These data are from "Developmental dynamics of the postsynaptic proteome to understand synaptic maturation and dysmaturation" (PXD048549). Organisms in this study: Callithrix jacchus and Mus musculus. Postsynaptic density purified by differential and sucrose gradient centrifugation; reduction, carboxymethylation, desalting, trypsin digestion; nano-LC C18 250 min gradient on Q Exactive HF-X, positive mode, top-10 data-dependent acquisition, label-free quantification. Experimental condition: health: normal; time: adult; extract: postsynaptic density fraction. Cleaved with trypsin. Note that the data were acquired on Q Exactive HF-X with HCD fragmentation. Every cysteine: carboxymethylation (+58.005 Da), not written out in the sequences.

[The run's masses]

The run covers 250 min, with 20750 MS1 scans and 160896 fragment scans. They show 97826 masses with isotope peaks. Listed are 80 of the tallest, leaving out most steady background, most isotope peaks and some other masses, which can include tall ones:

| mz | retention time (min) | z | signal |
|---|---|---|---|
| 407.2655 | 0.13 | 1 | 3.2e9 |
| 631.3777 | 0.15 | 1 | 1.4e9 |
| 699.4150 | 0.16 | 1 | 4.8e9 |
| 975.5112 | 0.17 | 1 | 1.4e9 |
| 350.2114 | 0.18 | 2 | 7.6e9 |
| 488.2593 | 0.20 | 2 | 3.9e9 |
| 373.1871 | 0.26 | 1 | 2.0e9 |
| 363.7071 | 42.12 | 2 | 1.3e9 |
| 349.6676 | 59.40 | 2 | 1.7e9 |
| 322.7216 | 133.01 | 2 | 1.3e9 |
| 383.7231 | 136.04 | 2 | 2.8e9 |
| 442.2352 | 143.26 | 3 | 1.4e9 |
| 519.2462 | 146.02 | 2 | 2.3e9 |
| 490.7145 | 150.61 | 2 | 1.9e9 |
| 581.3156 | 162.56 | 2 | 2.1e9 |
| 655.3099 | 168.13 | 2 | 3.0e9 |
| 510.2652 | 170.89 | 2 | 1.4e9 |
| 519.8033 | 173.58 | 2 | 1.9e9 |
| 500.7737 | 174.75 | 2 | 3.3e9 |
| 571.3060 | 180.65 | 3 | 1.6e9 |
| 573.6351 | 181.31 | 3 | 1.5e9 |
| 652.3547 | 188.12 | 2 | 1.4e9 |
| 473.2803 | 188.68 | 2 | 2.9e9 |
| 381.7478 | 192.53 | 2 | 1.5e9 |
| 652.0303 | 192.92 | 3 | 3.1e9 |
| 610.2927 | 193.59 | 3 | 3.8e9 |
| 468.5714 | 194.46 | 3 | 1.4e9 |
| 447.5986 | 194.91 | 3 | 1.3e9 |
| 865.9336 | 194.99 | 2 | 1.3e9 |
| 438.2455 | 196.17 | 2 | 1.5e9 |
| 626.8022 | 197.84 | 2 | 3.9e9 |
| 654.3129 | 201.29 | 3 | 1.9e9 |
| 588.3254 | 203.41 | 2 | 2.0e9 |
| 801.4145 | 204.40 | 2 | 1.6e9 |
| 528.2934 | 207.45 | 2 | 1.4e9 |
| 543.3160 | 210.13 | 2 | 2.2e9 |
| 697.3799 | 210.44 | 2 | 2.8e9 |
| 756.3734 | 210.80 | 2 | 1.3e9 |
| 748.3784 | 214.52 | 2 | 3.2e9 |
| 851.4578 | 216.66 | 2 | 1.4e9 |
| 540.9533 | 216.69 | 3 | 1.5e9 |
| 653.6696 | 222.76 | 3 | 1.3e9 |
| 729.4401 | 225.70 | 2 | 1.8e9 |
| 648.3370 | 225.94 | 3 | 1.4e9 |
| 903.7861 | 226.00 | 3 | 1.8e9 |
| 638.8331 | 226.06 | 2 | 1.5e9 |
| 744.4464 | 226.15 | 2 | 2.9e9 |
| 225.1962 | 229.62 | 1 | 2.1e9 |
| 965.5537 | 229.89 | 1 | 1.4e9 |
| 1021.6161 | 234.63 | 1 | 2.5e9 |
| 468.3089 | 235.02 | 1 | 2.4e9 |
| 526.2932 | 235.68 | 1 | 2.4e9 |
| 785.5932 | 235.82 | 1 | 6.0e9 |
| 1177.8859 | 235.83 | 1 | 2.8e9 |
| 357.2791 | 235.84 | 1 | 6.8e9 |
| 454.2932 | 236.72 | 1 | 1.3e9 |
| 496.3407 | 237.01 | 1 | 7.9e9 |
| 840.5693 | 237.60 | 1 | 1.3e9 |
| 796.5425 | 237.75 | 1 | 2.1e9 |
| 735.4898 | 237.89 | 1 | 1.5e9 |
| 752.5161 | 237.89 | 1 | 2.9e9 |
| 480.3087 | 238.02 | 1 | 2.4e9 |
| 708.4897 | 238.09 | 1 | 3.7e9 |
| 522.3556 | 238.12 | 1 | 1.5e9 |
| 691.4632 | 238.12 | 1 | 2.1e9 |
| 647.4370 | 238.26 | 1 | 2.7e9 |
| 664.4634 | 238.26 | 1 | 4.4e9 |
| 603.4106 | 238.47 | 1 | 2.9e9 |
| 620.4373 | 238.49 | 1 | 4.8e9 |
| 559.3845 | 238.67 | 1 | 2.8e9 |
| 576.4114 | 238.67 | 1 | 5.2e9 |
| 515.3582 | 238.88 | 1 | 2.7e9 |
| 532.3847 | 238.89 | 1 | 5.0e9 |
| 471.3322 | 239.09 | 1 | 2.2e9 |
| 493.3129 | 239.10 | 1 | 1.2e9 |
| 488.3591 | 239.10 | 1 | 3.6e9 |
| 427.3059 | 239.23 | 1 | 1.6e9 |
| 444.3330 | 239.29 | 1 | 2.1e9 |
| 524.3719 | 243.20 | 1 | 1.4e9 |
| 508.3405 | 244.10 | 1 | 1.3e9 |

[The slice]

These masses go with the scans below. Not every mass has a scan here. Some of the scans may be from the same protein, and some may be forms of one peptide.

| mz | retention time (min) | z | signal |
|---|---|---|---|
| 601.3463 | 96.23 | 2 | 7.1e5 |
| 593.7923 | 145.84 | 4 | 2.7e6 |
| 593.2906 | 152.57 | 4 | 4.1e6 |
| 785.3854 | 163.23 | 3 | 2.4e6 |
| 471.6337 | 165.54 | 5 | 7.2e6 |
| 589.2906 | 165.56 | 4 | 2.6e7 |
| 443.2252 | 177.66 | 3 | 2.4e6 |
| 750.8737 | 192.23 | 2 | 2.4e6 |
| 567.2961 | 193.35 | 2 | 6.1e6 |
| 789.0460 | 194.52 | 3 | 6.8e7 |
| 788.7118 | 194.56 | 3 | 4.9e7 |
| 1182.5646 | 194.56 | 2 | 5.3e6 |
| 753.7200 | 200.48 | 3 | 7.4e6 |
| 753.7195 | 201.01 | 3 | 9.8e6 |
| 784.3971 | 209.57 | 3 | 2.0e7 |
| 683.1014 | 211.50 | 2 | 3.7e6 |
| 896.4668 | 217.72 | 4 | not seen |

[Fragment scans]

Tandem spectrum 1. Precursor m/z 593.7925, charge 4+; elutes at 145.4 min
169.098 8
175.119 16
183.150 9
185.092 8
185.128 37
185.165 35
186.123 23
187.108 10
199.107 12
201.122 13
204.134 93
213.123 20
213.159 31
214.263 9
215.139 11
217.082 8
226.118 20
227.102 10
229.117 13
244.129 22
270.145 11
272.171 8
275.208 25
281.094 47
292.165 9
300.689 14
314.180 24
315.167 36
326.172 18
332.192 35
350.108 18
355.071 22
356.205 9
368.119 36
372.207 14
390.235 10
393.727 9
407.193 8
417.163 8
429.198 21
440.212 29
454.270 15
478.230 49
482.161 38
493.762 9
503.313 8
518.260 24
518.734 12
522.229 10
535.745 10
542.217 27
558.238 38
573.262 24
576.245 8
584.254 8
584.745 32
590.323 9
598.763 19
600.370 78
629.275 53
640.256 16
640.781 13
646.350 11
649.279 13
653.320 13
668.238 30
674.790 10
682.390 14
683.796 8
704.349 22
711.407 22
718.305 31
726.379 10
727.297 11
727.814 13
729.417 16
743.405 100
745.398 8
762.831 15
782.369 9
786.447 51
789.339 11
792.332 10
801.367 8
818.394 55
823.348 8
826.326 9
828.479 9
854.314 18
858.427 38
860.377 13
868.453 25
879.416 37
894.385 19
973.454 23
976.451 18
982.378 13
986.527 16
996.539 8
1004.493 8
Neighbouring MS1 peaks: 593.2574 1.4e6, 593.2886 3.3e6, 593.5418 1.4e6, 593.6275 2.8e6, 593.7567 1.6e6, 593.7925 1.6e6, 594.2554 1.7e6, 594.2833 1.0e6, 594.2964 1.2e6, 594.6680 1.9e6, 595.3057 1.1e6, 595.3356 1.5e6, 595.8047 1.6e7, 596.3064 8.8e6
What each peak is:
* 275.208 = y2 +KK
* 390.235 = y3 +D
* 503.313 = y4 +L
* 600.370 = y5 +P
* 300.689 = y5^2+
* 729.417 = y6 +E
* 828.479 = y7 +V
* 826.326 = b6
* 542.217 = b8^2+ +QE
* 598.763 = b9^2+ +L
* 649.279 = b10^2+ +T
* 187.108 = y3-NH3^2+
* 711.407 = y6-H2O
* 356.205 = y6-H2O^2+
* 640.781 = b10-NH3^2+
* 683.796 = b11-H2O^2+
* 727.814 = b12-NH3^2+
* 762.831 = b13-H2O^2+
Peptide call: M[Oxidation]EFHHQQELTSSAVEPLDKK as its M+2 isotope, probability 98%
Protein: Microtubule-associated protein (MAP2, U3CWC0)

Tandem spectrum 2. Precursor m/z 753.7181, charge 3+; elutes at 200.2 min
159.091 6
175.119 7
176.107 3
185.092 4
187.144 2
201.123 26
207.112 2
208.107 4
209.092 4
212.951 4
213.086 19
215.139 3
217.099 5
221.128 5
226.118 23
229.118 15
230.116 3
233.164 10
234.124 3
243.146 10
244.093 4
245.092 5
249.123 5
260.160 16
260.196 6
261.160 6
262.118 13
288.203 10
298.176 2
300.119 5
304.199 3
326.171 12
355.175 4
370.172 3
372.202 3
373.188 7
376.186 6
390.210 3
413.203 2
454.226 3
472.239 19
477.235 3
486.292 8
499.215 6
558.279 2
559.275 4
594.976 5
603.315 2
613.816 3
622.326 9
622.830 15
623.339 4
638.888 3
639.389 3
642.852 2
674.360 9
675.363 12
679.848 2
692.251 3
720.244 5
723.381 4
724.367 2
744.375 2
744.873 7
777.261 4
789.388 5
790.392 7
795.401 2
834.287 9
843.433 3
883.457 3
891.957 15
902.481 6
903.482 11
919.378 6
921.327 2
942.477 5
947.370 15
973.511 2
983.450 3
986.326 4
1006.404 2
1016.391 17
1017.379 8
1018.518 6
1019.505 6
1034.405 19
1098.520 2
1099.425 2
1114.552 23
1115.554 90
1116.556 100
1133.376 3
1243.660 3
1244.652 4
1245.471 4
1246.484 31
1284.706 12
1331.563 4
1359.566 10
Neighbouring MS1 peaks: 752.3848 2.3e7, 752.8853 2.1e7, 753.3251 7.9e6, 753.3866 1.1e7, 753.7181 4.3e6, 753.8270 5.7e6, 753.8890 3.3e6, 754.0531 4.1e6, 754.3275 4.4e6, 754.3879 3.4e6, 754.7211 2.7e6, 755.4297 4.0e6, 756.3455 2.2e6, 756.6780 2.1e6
What each peak is:
* 260.196 = y2 +LK
* 486.292 = y4 +PE
* 973.511 = y8
* 1284.706 = y11 +PTL
* 642.852 = y11^2+
* 843.433 = y15^2+
* 891.957 = y16^2+ +P
* 942.477 = y17^2+ +T
* 229.118 = b2 +DI
* 376.186 = b3 +F
* 477.235 = b4 +T
* 201.123 = a2
Peptide call: DIFTPSGQEPTLTEKEPELK, probability 90%
Protein: Microtubule-associated protein (MAP2, U3CWC0)

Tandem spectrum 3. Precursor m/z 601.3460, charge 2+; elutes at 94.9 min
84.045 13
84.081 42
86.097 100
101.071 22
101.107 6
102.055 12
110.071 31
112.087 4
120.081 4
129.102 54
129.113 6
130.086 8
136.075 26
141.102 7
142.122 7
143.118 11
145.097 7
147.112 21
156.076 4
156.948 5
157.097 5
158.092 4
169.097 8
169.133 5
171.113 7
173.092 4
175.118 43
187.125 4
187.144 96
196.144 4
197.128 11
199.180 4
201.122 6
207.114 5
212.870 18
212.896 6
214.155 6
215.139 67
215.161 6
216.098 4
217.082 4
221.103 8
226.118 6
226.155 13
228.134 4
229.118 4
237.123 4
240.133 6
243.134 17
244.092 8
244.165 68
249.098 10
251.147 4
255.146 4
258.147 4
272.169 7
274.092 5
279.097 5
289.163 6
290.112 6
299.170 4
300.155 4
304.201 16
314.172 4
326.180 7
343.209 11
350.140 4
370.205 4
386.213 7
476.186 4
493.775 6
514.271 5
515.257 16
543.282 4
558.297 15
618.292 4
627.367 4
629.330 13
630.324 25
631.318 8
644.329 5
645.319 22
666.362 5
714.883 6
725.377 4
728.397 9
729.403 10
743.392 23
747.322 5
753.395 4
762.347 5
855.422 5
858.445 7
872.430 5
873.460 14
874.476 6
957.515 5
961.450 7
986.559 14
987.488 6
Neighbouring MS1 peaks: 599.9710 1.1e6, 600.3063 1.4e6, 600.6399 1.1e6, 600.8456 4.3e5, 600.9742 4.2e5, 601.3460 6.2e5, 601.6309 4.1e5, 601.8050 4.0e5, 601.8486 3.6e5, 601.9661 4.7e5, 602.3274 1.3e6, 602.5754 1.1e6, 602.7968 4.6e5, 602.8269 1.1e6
What each peak is:
* 147.112 = y1 +K
* 244.165 = y2 +P
* 873.460 = y8
* 986.559 = y9 +I
* 493.775 = y9^2+
* 215.139 = b2 +TI
* 858.445 = b8
* 957.515 = b9 +V
* 129.102 = y1-H2O
* 130.086 = y1-NH3
* 226.155 = y2-H2O
* 197.128 = b2-H2O
* 187.144 = a2
* 300.155 = internal EAV
* 84.045 = imm E-H2O
* 84.081 = imm K-NH3
* 86.097 = imm L/I
* 101.107 = imm K
* 102.055 = imm E
Peptide call: TIISDKEAVPK as its M+1 isotope, probability 98%
Protein: Microtubule-associated protein (MAP2, U3CWC0)

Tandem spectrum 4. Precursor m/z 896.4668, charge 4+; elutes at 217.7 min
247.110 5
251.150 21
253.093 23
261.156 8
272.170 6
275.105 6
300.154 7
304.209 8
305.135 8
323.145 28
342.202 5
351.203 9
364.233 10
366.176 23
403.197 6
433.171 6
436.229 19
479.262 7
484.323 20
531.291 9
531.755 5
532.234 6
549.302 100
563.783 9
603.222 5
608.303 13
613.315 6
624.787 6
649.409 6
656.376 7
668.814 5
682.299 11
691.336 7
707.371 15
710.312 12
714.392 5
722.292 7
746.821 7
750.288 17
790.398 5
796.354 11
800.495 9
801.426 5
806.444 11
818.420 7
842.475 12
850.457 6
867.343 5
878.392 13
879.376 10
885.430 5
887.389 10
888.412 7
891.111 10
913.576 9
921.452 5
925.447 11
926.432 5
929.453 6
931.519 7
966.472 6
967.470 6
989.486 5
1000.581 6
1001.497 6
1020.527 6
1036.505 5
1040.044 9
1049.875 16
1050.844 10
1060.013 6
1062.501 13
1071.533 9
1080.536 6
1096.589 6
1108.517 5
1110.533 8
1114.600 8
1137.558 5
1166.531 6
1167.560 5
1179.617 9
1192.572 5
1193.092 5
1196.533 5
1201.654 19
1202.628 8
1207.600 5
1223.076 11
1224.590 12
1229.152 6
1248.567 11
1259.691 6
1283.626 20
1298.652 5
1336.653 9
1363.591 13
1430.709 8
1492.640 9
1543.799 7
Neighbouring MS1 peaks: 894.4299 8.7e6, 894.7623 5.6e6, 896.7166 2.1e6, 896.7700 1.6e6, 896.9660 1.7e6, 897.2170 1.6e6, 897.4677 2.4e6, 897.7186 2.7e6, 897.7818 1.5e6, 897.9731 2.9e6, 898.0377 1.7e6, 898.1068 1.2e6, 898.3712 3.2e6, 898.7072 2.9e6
What each peak is:
* 1000.581 = y8
* 850.457 = y14^2+
* 1179.617 = y20^2+
* 1229.152 = y21^2+ +V
* 1049.875 = y27^3+
* 323.145 = b3 +NAH
* 436.229 = b4 +I
* 989.486 = b9
* 563.783 = b10^2+ +H
* 613.315 = b11^2+ +V
* 1071.533 = b19^2+
* 305.135 = b3-H2O
* 714.392 = b7-NH3
* 1207.600 = b11-H2O
* 1062.501 = b19-H2O^2+
* 1283.626 = b23-NH3^2+
Peptide call: NAHIPVVEEHVMGEVLEEEKEAIKQEIVQQK, probability 90%
Protein: Microtubule-associated protein (MAP2, U3CWC0)
Likely interfering peptide: DHIIEVVGSSM[Oxidation]PLIGDHQDEDKQLIVELVVNK/4 at m/z 897.22, with b2 253.093, y2 261.156, b3 366.176, b4 479.262, b5 608.303, b6 707.371

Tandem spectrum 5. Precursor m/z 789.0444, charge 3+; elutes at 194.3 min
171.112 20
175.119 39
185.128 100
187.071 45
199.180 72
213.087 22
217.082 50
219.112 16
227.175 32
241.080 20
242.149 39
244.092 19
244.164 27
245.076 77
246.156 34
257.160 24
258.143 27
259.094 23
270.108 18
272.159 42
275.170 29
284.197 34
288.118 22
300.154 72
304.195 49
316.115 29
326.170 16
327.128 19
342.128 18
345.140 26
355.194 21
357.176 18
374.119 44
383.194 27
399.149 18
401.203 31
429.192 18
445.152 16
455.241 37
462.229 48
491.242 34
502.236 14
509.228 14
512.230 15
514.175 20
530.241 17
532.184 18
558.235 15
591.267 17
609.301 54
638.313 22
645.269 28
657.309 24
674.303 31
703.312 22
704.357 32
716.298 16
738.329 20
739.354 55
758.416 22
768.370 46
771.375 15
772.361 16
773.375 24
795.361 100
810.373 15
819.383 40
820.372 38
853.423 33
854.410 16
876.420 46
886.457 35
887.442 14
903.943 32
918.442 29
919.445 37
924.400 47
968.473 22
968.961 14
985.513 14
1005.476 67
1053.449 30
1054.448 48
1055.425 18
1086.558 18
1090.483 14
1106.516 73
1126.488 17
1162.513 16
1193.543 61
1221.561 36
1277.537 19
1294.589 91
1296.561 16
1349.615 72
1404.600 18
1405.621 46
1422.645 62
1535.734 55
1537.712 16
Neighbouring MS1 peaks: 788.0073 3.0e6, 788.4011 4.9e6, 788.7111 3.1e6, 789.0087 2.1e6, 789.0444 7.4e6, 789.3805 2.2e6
What each peak is:
* 275.170 = y2 +QK
* 491.242 = y4 +SE
* 638.313 = y5 +F
* 739.354 = y6 +T
* 876.420 = y7 +H
* 1106.516 = y9 +TE
* 1193.543 = y10 +S
* 1294.589 = y11 +T
* 1422.645 = y12 +Q
* 1535.734 = y13 +I
* 768.370 = y13^2+
* 853.423 = y15^2+ +GI
* 903.943 = y16^2+ +T
* 968.473 = y17^2+ +E
* 185.128 = b2 +LA
* 300.154 = b3 +D
* 429.192 = b4 +E
* 558.235 = b5 +E
* 257.160 = y2-H2O
* 258.143 = y2-NH3
* 1405.621 = y12-NH3
* 703.312 = y12-NH3^2+
* 272.159 = a3
* 401.203 = a4
* 530.241 = a5
* 270.108 = internal ETG-H2O
* 284.197 = internal GII
* 288.118 = internal ETG
* 316.115 = internal ADE
* 327.128 = internal SEQ-H2O
* 345.140 = internal SEQ
* 374.119 = internal DEE
Peptide call: LADEETGIIQTSTEHTFSEQK as its M+1 isotope, probability 99%
Protein: Microtubule-associated protein (MAP2, U3CWC0)

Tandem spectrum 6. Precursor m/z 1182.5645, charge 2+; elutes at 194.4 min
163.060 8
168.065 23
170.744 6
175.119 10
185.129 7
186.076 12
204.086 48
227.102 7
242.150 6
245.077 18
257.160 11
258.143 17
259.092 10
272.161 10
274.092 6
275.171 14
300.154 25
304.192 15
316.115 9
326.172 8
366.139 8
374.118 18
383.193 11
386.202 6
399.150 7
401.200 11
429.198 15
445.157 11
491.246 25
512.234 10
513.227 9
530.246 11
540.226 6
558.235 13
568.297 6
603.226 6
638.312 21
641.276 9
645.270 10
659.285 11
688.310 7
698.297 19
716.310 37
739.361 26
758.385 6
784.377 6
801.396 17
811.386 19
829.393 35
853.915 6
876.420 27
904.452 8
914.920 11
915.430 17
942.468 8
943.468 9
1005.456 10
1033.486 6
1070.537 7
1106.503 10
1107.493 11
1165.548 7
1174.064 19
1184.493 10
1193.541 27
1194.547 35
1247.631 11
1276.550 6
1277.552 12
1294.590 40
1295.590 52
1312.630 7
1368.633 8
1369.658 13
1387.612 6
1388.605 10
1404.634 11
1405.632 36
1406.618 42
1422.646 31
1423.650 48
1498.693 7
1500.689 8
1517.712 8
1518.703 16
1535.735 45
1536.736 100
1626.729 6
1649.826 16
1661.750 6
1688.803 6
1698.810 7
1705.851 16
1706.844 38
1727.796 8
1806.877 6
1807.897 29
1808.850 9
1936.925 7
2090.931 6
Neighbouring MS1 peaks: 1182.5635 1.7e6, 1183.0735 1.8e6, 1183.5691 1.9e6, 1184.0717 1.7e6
What each peak is:
* 275.171 = y2 +QK
* 491.246 = y4 +SE
* 638.312 = y5 +F
* 739.361 = y6 +T
* 876.420 = y7 +H
* 1005.456 = y8 +E
* 1106.503 = y9 +T
* 1193.541 = y10 +S
* 1294.590 = y11 +T
* 1422.646 = y12 +Q
* 1535.735 = y13 +I
* 1705.851 = y15 +GI
* 1806.877 = y16 +T
* 185.129 = b2 +LA
* 300.154 = b3 +D
* 429.198 = b4 +E
* 558.235 = b5 +E
* 659.285 = b6 +T
* 716.310 = b7 +G
* 829.393 = b8 +I
* 942.468 = b9 +I
* 1070.537 = b10 +Q
* 257.160 = y2-H2O
* 258.143 = y2-NH3
* 386.202 = y3-H2O
* 1277.552 = y11-NH3
* 1404.634 = y12-H2O
* 1405.632 = y12-NH3
* 1517.712 = y13-H2O
* 1518.703 = y13-NH3
* 1688.803 = y15-NH3
* 540.226 = b5-H2O
* 641.276 = b6-H2O
* 698.297 = b7-H2O
* 811.386 = b8-H2O
* 272.161 = a3
* 401.200 = a4
* 530.246 = a5
* 688.310 = a7
* 801.396 = a8
* 1174.064 = parent-NH3^2+
* 242.150 = internal IQ
* 245.077 = internal DE
* 259.092 = internal EE
* 316.115 = internal ADE
* 374.118 = internal DEE
* 445.157 = internal ADEE
* 943.468 = b9 M+1
* 1194.547 = y10 M+1
* 1295.590 = y11 M+1
* 1423.650 = y12 M+1
Peptide call: LADEETGIIQTSTEHTFSEQK, probability 99%
Protein: Microtubule-associated protein (MAP2, U3CWC0)

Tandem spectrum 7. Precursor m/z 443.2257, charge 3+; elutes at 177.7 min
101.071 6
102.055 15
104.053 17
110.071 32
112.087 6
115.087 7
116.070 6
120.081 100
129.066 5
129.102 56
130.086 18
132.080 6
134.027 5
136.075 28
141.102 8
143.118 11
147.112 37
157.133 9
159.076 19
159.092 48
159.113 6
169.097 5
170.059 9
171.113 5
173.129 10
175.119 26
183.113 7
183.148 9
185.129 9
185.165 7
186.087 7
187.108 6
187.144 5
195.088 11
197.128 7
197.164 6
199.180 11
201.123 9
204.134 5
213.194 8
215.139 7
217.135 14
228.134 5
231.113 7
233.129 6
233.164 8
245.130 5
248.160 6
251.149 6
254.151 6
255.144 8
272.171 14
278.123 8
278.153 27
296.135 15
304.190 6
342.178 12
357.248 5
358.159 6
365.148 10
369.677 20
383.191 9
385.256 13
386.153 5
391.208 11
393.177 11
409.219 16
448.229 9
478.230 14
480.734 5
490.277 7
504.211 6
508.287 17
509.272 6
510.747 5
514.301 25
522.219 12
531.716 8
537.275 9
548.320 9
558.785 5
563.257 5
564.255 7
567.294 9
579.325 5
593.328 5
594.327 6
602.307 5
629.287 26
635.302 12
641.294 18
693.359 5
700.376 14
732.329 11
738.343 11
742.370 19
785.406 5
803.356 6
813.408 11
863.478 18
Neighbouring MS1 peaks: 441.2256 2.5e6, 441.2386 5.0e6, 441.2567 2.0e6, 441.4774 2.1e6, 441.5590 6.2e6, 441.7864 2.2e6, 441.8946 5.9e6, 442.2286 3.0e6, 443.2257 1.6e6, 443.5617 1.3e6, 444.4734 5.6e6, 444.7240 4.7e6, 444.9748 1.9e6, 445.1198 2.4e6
What each peak is:
* 147.112 = y1 +K
* 278.153 = y2 +M
* 393.177 = y3 +D
* 522.219 = y4 +E
* 635.302 = y5 +L
* 567.294 = y10^2+
* 195.088 = b2 +GH
* 296.135 = b3 +T
* 409.219 = b4 +L
* 508.287 = b5 +V
* 579.325 = b6 +A
* 693.359 = b7 +N
* 129.102 = y1-H2O
* 130.086 = y1-NH3
* 504.211 = y4-H2O
* 732.329 = y6-NH3
* 803.356 = y7-NH3
* 558.785 = y10-NH3^2+
* 278.123 = b3-H2O
* 391.208 = b4-H2O
* 490.277 = b5-H2O
* 358.159 = internal LED
* 102.055 = imm E
* 104.053 = imm M
* 110.071 = imm H
Peptide call: GHTLVANLEDMK, probability 99%
Protein: Microtubule-associated protein (MAP2, U3CWC0)

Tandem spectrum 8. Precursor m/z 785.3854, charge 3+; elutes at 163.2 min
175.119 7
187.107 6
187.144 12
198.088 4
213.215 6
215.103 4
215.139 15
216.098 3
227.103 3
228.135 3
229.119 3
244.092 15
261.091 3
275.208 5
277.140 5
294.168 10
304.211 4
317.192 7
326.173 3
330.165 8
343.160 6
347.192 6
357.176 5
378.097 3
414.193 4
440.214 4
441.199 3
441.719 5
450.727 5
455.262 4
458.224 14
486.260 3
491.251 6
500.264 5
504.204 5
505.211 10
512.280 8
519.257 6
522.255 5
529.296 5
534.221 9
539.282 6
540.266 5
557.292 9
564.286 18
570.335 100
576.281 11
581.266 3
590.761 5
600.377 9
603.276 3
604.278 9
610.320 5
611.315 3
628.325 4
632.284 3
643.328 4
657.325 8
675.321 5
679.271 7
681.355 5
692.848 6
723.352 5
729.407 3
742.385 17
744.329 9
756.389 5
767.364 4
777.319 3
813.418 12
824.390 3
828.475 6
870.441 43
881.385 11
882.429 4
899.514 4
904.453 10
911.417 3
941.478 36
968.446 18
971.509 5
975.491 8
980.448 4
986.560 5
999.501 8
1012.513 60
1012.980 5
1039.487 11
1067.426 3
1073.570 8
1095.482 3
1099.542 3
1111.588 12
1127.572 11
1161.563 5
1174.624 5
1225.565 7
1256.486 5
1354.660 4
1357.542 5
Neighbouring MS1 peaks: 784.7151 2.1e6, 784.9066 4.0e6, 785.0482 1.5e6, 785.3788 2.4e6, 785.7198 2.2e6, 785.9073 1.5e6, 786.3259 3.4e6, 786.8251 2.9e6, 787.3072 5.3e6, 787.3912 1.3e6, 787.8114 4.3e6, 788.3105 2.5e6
What each peak is:
* 275.208 = y2 +KK
* 600.377 = y5 +PLD
* 729.407 = y6 +E
* 828.475 = y7 +V
* 899.514 = y8 +A
* 986.560 = y9 +S
* 1073.570 = y10 +S
* 1174.624 = y11 +T
* 261.091 = b2 +ME
* 1067.426 = b8
* 534.221 = b8^2+
* 590.761 = b9^2+ +L
* 187.107 = y3-NH3^2+
* 632.284 = b10-H2O^2+
Peptide call: MEFHHQQELTSSAVEPLDKK, probability 90%
Protein: Microtubule-associated protein (MAP2, U3CWC0)
Likely interfering peptide: DVTCDVHYENYR/2 at m/z 786.33, with y1 175.119, b2 215.103, y4 581.266, y5 744.329, y6 881.385, y7 980.448, y8 1095.482, y9 1256.486, y10 1357.542

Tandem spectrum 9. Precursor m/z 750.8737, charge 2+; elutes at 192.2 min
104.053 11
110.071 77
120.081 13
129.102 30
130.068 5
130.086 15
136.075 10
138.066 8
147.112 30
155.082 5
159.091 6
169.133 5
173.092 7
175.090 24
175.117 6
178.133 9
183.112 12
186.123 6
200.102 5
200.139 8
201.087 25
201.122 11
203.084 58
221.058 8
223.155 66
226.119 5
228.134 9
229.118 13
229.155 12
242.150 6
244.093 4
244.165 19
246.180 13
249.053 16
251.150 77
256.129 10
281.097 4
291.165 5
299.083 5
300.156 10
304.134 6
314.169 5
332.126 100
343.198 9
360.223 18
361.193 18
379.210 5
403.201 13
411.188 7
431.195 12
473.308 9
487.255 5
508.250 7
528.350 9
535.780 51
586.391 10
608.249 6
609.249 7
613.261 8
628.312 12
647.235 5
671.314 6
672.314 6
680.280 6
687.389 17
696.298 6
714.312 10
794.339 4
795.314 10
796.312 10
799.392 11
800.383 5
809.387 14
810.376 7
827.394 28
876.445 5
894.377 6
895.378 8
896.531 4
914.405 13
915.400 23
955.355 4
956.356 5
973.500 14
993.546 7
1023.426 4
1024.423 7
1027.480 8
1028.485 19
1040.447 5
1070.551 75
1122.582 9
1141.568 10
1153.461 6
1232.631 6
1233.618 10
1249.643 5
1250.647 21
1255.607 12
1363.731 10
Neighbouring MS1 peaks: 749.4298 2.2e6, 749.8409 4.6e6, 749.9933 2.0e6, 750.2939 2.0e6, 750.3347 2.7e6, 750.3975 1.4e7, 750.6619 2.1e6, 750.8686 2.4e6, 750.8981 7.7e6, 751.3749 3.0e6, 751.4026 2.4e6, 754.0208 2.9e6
What each peak is:
* 147.112 = y1 +K
* 244.165 = y2 +P
* 876.445 = y8
* 973.500 = y9 +P
* 487.255 = y9^2+
* 1070.551 = y10 +P
* 535.780 = y10^2+
* 203.084 = b2 +MA
* 332.126 = b3 +E
* 431.195 = b4 +V
* 129.102 = y1-H2O
* 130.086 = y1-NH3
* 175.090 = a2
* 304.134 = a3
* 403.201 = a4
* 300.156 = internal AEV
* 411.188 = internal PPSE
* 613.261 = internal PPSEAM
* 104.053 = imm M
Peptide call: MAEVPPSEAMTLPK, probability 99%
Protein: Microtubule-associated protein (MAP2, U3CWC0)

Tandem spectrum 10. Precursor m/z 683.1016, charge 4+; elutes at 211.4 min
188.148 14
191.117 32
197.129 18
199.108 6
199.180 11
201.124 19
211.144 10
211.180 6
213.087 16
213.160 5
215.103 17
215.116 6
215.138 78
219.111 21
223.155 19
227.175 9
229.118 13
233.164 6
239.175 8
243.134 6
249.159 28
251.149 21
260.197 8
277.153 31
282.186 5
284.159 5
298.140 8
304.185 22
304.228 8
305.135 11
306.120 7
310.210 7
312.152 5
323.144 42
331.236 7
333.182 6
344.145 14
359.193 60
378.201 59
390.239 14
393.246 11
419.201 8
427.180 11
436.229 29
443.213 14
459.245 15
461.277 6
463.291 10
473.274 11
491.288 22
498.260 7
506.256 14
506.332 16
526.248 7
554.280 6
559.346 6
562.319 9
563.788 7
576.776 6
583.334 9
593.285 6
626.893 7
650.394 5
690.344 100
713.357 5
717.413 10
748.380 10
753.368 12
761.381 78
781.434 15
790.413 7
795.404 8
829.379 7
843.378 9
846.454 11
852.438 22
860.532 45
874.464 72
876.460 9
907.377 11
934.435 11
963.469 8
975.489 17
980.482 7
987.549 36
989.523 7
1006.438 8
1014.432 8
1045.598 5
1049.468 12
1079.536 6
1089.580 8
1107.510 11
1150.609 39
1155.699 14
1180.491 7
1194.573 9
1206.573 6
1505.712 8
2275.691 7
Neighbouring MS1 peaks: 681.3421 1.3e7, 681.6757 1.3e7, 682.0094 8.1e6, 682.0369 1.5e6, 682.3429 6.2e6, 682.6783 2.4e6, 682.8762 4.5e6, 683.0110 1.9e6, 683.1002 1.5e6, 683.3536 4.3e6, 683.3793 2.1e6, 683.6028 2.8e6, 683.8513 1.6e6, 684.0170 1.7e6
Relative to scan 4, the neutral mass is about 853.46 Da lighter. Recurring here: scan 4's b3, b4 and b10^2+.
What each peak is:
* 260.197 = y2 +IK
* 331.236 = y3 +A
* 717.413 = y6 +EKE
* 846.454 = y7 +E
* 975.489 = y8 +E
* 323.144 = b3 +NAH
* 436.229 = b4 +I
* 989.523 = b9
* 563.788 = b10^2+ +H
* 305.135 = b3-H2O
* 306.120 = b3-NH3
* 419.201 = b4-NH3
Peptide call: NAHIPVVEEHVMGEVLEEEKEAIK, probability 90%
Protein: Microtubule-associated protein (MAP2, U3CWC0)
Likely interfering peptide: TLYLLAPSFPDK/2 at m/z 682.88, with b2 215.138, y3 359.193, b3 378.201, b4 491.288, y6 690.344, y7 761.381, y8 874.464, y9 987.549, y10 1150.609

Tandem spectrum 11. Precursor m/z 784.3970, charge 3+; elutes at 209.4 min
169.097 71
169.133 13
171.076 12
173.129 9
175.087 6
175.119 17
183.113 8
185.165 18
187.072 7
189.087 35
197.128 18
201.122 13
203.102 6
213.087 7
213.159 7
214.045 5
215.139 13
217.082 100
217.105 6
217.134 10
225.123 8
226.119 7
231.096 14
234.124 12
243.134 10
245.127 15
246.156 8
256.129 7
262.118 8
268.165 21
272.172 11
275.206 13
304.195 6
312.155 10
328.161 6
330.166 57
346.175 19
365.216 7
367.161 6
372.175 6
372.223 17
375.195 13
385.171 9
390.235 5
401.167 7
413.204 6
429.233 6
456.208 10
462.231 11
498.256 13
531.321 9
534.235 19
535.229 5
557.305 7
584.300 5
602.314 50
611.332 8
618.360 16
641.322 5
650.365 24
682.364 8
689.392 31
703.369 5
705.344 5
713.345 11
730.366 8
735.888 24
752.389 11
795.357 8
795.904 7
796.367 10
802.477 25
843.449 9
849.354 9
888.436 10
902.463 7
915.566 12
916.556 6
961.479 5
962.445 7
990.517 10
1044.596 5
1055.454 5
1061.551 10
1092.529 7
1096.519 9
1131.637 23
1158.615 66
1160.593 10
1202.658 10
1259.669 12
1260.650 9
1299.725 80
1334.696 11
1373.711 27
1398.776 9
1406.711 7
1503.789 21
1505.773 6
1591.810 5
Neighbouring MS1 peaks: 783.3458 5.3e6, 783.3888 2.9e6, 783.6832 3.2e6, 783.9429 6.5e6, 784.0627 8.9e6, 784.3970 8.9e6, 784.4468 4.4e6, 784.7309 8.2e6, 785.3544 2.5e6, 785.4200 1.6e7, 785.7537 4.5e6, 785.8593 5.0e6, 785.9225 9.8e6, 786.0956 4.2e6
What each peak is:
* 275.206 = y2 +KK
* 390.235 = y3 +D
* 602.314 = y5 +PD
* 730.366 = y6 +Q
* 843.449 = y7 +L
* 990.517 = y8 +F
* 1061.551 = y9 +A
* 1158.615 = y10 +P
* 1259.669 = y11 +T
* 1406.711 = y12 +F
* 1503.789 = y13 +P
* 752.389 = y13^2+
* 795.904 = y14^2+ +S
* 961.479 = y17^2+ +TET
* 217.082 = b2 +SE
* 330.166 = b3 +I
* 429.233 = b4 +V
* 372.223 = y3-H2O
* 584.300 = y5-H2O
* 713.345 = y6-NH3
* 312.155 = b3-H2O
* 641.322 = b6-H2O
* 189.087 = a2
* 346.175 = internal PFT
* 456.208 = internal PDDK
* 557.305 = internal PAFLQ
Peptide call: SEIVTETSPFTPAFLQPDDKK as its M+1 isotope, probability 99%
Protein: Microtubule-associated protein (MAP2, U3CWC0)

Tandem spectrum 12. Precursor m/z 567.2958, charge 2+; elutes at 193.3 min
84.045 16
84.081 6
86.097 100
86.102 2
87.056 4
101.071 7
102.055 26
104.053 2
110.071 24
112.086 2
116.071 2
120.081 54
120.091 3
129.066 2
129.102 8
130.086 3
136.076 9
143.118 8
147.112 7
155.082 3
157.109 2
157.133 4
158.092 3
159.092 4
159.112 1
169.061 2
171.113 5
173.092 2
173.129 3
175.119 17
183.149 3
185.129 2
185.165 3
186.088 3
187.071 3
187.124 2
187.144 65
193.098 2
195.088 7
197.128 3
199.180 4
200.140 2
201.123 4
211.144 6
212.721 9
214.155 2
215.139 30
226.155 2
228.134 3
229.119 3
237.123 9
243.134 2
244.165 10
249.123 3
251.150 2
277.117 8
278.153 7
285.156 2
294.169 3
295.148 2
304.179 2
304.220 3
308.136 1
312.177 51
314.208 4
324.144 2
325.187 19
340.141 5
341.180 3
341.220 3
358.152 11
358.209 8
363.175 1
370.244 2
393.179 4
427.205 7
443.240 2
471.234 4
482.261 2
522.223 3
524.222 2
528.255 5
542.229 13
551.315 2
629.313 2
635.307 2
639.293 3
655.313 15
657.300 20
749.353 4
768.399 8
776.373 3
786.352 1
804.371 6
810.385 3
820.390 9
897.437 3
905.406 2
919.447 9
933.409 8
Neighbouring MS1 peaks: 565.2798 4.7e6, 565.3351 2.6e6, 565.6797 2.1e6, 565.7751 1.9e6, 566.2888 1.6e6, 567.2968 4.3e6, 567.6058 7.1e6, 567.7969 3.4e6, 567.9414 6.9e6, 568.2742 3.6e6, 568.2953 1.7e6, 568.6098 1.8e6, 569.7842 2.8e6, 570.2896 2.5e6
Relative to scan 7, this peptide measures about 194.08 Da lighter. The peaks in common include scan 7's y1, y2, y3, y4 and y5. Shifted by that mass: scan 7's b4 to 215.139 (b2 here), b5 to 314.208 (b3 here).
What each peak is:
* 147.112 = y1 +K
* 278.153 = y2 +M
* 393.179 = y3 +D
* 522.223 = y4 +E
* 635.307 = y5 +L
* 749.353 = y6 +N
* 820.390 = y7 +A
* 919.447 = y8 +V
* 215.139 = b2 +TL
* 314.208 = b3 +V
* 129.102 = y1-H2O
* 130.086 = y1-NH3
* 197.128 = b2-H2O
* 482.261 = b5-NH3
* 187.144 = a2
* 285.156 = internal VAN
* 84.045 = imm E-H2O
* 84.081 = imm K-NH3
* 86.097 = imm L/I
* 87.056 = imm N
* 102.055 = imm E
* 104.053 = imm M
Peptide call: TLVANLEDMK, probability 98%
Protein: Microtubule-associated protein (MAP2, U3CWC0)

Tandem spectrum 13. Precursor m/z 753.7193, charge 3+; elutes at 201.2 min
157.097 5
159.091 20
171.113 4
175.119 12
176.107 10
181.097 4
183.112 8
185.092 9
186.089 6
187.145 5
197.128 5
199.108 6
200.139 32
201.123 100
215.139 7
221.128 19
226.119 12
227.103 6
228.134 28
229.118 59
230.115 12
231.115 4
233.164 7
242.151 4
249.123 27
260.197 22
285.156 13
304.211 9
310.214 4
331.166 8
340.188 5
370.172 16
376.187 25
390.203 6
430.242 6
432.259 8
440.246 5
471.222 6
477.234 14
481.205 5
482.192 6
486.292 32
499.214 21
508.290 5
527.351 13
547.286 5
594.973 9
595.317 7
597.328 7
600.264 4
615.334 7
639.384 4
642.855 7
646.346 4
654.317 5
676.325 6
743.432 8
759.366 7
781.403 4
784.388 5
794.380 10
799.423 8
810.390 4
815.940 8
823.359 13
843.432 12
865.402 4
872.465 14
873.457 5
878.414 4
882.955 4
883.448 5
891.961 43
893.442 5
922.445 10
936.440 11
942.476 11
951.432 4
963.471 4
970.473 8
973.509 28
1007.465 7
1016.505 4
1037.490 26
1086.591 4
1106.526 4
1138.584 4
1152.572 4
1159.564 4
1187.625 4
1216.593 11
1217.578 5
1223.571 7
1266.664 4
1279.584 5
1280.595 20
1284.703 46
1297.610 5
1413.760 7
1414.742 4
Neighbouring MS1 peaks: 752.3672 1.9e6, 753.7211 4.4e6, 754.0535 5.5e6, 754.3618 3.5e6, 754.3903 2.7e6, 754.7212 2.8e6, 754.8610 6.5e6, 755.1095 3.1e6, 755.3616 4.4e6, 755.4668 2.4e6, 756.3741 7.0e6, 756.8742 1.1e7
The same precursor as scan 2. The peaks in common include that scan's b4, y2, y4, y11, y11^2+, y15^2+, y16^2+ and y17^2+.
What each peak is:
* 260.197 = y2 +LK
* 486.292 = y4 +PE
* 615.334 = y5 +E
* 743.432 = y6 +K
* 872.465 = y7 +E
* 1284.703 = y11
* 642.855 = y11^2+
* 843.432 = y15^2+
* 891.961 = y16^2+ +P
* 942.476 = y17^2+ +T
* 229.118 = b2 +DI
* 376.187 = b3 +F
* 477.234 = b4 +T
* 597.328 = y5-H2O
* 882.955 = y16-H2O^2+
* 883.448 = y16-NH3^2+
* 201.123 = a2
* 157.097 = internal PS-CO
* 171.113 = internal TP-CO
* 181.097 = internal TP-H2O
* 185.092 = internal PS
* 186.089 = internal GQ
* 187.145 = internal TL-CO
* 197.128 = internal TL-H2O
* 199.108 = internal TP
* 215.139 = internal TL
* 221.128 = internal FT-CO
* 227.103 = internal EP
* 231.115 = internal FT-H2O
* 249.123 = internal FT
* 340.188 = internal PEL
* 370.172 = internal PSGQ
* 499.214 = internal PSGQE
Peptide call: DIFTPSGQEPTLTEKEPELK, probability 99%
Protein: Microtubule-associated protein (MAP2, U3CWC0)

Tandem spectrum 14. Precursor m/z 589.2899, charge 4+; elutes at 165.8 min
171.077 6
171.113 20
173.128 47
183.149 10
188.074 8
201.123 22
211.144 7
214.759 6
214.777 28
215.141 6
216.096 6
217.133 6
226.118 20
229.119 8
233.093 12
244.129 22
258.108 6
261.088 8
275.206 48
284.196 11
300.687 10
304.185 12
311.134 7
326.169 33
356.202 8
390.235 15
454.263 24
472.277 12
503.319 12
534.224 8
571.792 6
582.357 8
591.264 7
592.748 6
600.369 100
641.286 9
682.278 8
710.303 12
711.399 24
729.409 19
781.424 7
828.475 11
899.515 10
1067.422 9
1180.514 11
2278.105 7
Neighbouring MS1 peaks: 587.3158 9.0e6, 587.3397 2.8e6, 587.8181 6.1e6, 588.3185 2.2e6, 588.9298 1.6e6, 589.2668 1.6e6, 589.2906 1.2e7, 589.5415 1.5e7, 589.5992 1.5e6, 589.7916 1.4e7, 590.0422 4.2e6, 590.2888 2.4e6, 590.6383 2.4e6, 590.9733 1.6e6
Same neutral mass as scan 8, at another charge, but 3 min later. Shared peaks include scan 8's b2, b8, b8^2+, y2, y5, y6, y7 and y8.
What each peak is:
* 275.206 = y2 +KK
* 390.235 = y3 +D
* 503.319 = y4 +L
* 600.369 = y5 +P
* 300.687 = y5^2+
* 729.409 = y6 +E
* 828.475 = y7 +V
* 899.515 = y8 +A
* 261.088 = b2 +ME
* 682.278 = b5 +FHH
* 1067.422 = b8 +QQE
* 534.224 = b8^2+
* 1180.514 = b9 +L
* 641.286 = b10^2+ +T
* 582.357 = y5-H2O
* 711.399 = y6-H2O
* 356.202 = y6-H2O^2+
* 233.093 = a2
* 171.113 = internal AV
* 183.149 = internal PL-CO
* 201.123 = internal VE-CO
* 211.144 = internal PL
* 229.119 = internal VE
* 244.129 = internal DK
* 258.108 = internal QE
* 326.169 = internal VEP
* 454.263 = internal PLDK
Peptide call: MEFHHQQELTSSAVEPLDKK, probability 99%
Protein: Microtubule-associated protein (MAP2, U3CWC0)

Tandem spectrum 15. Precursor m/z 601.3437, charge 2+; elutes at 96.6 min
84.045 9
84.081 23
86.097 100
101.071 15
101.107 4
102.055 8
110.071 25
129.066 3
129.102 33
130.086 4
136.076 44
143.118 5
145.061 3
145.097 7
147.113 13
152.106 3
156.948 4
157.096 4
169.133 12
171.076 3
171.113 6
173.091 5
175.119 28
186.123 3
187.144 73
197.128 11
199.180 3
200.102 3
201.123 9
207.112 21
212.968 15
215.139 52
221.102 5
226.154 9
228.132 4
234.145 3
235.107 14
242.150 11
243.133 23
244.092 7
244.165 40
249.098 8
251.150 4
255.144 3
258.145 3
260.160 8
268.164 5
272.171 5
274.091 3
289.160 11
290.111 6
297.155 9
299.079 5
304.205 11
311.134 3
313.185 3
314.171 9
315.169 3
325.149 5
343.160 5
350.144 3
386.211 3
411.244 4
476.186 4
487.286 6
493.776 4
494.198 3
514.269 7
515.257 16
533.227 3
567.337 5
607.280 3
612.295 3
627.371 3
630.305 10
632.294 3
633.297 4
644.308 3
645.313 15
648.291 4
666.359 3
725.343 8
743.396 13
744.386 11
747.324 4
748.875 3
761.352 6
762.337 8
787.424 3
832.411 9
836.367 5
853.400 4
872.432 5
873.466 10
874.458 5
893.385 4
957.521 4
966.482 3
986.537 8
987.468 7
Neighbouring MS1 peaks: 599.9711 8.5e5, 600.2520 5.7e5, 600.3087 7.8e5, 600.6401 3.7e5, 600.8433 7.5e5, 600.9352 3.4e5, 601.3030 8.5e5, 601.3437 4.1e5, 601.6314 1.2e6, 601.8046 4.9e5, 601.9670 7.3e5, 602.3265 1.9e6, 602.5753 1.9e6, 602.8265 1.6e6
What each peak is:
* 147.113 = y1 +K
* 244.165 = y2 +P
* 873.466 = y8
* 493.776 = y9^2+ +I
* 215.139 = b2 +TI
* 787.424 = b7
* 957.521 = b9 +AV
* 129.102 = y1-H2O
* 130.086 = y1-NH3
* 226.154 = y2-H2O
* 197.128 = b2-H2O
* 187.144 = a2
* 268.164 = internal AVP
* 84.045 = imm E-H2O
* 84.081 = imm K-NH3
* 86.097 = imm L/I
* 101.107 = imm K
* 102.055 = imm E
Peptide call: TIISDKEAVPK as its M+1 isotope, probability 95%
Protein: Microtubule-associated protein (MAP2, U3CWC0)

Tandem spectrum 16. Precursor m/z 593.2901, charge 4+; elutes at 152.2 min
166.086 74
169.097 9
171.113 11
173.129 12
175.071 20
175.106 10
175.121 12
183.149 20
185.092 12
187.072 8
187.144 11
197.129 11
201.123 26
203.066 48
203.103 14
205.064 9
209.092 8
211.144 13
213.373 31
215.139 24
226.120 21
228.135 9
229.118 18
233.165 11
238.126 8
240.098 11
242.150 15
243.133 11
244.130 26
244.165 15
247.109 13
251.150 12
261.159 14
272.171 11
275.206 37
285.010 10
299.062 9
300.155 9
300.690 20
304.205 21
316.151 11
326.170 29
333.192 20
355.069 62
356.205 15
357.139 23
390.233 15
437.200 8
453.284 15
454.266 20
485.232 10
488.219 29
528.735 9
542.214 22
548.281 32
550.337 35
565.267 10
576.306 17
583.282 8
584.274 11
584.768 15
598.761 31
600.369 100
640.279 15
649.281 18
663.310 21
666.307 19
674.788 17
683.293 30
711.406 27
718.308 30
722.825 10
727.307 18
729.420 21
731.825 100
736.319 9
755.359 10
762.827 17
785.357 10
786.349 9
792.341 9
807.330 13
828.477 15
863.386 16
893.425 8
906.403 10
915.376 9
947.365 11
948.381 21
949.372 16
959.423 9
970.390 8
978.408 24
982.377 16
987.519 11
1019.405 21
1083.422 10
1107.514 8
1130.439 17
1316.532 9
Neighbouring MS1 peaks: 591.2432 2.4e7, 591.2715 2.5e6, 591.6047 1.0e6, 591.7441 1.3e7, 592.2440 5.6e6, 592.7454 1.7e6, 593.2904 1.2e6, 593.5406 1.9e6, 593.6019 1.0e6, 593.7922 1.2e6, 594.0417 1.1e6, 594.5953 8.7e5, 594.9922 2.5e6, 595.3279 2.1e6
Relative to scan 8, the neutral mass is about 16.00 Da heavier. Recurring here: scan 8's y2, y5, y6 and y7. Moved by the same mass, divided by the ion's charge: scan 8's b8 to 1083.422, b8^2+ to 542.214, b9^2+ to 598.761.
What each peak is:
* 275.206 = y2 +KK
* 390.233 = y3 +D
* 600.369 = y5 +PL
* 300.690 = y5^2+
* 729.420 = y6 +E
* 828.477 = y7 +V
* 1083.422 = b8
* 542.214 = b8^2+
* 598.761 = b9^2+ +L
* 649.281 = b10^2+ +T
* 736.319 = b12^2+ +SS
* 711.406 = y6-H2O
* 356.205 = y6-H2O^2+
* 640.279 = b10-H2O^2+
* 727.307 = b12-H2O^2+
* 762.827 = b13-H2O^2+
* 300.155 = internal AVE
* 326.170 = internal VEP
* 454.266 = internal PLDK
Peptide call: M[Oxidation]EFHHQQELTSSAVEPLDKK, probability 90%
Protein: Microtubule-associated protein (MAP2, U3CWC0)
Likely interfering peptide: SDLPGSDKDAEDGSAWK/3 at m/z 593.27, with b2 203.066, b3 316.151, y2 333.192, y5 548.281, y6 663.310, y8 863.386, y9 978.408

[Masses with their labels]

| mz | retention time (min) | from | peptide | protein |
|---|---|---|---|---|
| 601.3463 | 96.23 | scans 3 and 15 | TIISDKEAVPK as its M+1 isotope | MAP2 |
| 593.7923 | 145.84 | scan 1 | M[Oxidation]EFHHQQELTSSAVEPLDKK as its M+2 isotope | MAP2 |
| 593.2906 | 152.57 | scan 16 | M[Oxidation]EFHHQQELTSSAVEPLDKK | MAP2 |
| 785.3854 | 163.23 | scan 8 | MEFHHQQELTSSAVEPLDKK | MAP2 |
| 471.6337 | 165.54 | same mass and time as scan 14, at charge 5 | MEFHHQQELTSSAVEPLDKK | MAP2 |
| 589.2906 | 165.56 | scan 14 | MEFHHQQELTSSAVEPLDKK | MAP2 |
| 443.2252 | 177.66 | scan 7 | GHTLVANLEDMK | MAP2 |
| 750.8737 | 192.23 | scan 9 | MAEVPPSEAMTLPK | MAP2 |
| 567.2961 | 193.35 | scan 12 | TLVANLEDMK | MAP2 |
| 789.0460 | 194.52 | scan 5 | LADEETGIIQTSTEHTFSEQK as its M+1 isotope | MAP2 |
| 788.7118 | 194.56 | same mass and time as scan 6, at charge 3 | LADEETGIIQTSTEHTFSEQK | MAP2 |
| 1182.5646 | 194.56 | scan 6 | LADEETGIIQTSTEHTFSEQK | MAP2 |
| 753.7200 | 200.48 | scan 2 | DIFTPSGQEPTLTEKEPELK | MAP2 |
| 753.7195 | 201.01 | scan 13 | DIFTPSGQEPTLTEKEPELK | MAP2 |
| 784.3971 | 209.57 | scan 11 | SEIVTETSPFTPAFLQPDDKK as its M+1 isotope | MAP2 |
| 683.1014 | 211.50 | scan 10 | NAHIPVVEEHVMGEVLEEEKEAIK | MAP2 |
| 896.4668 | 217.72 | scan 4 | NAHIPVVEEHVMGEVLEEEKEAIKQEIVQQK | MAP2 |

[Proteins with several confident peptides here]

- Scans 1, 2, 3, 4, 5, 6, 7, 8, 9, 10, 11, 12, 13, 14, 15 and 16: 10 peptides of Microtubule-associated protein (MAP2, U3CWC0). These scans cover residues 159-178, 226-237, 330-350, 378-442, 447-457 and 464-484 of its 1830 residues.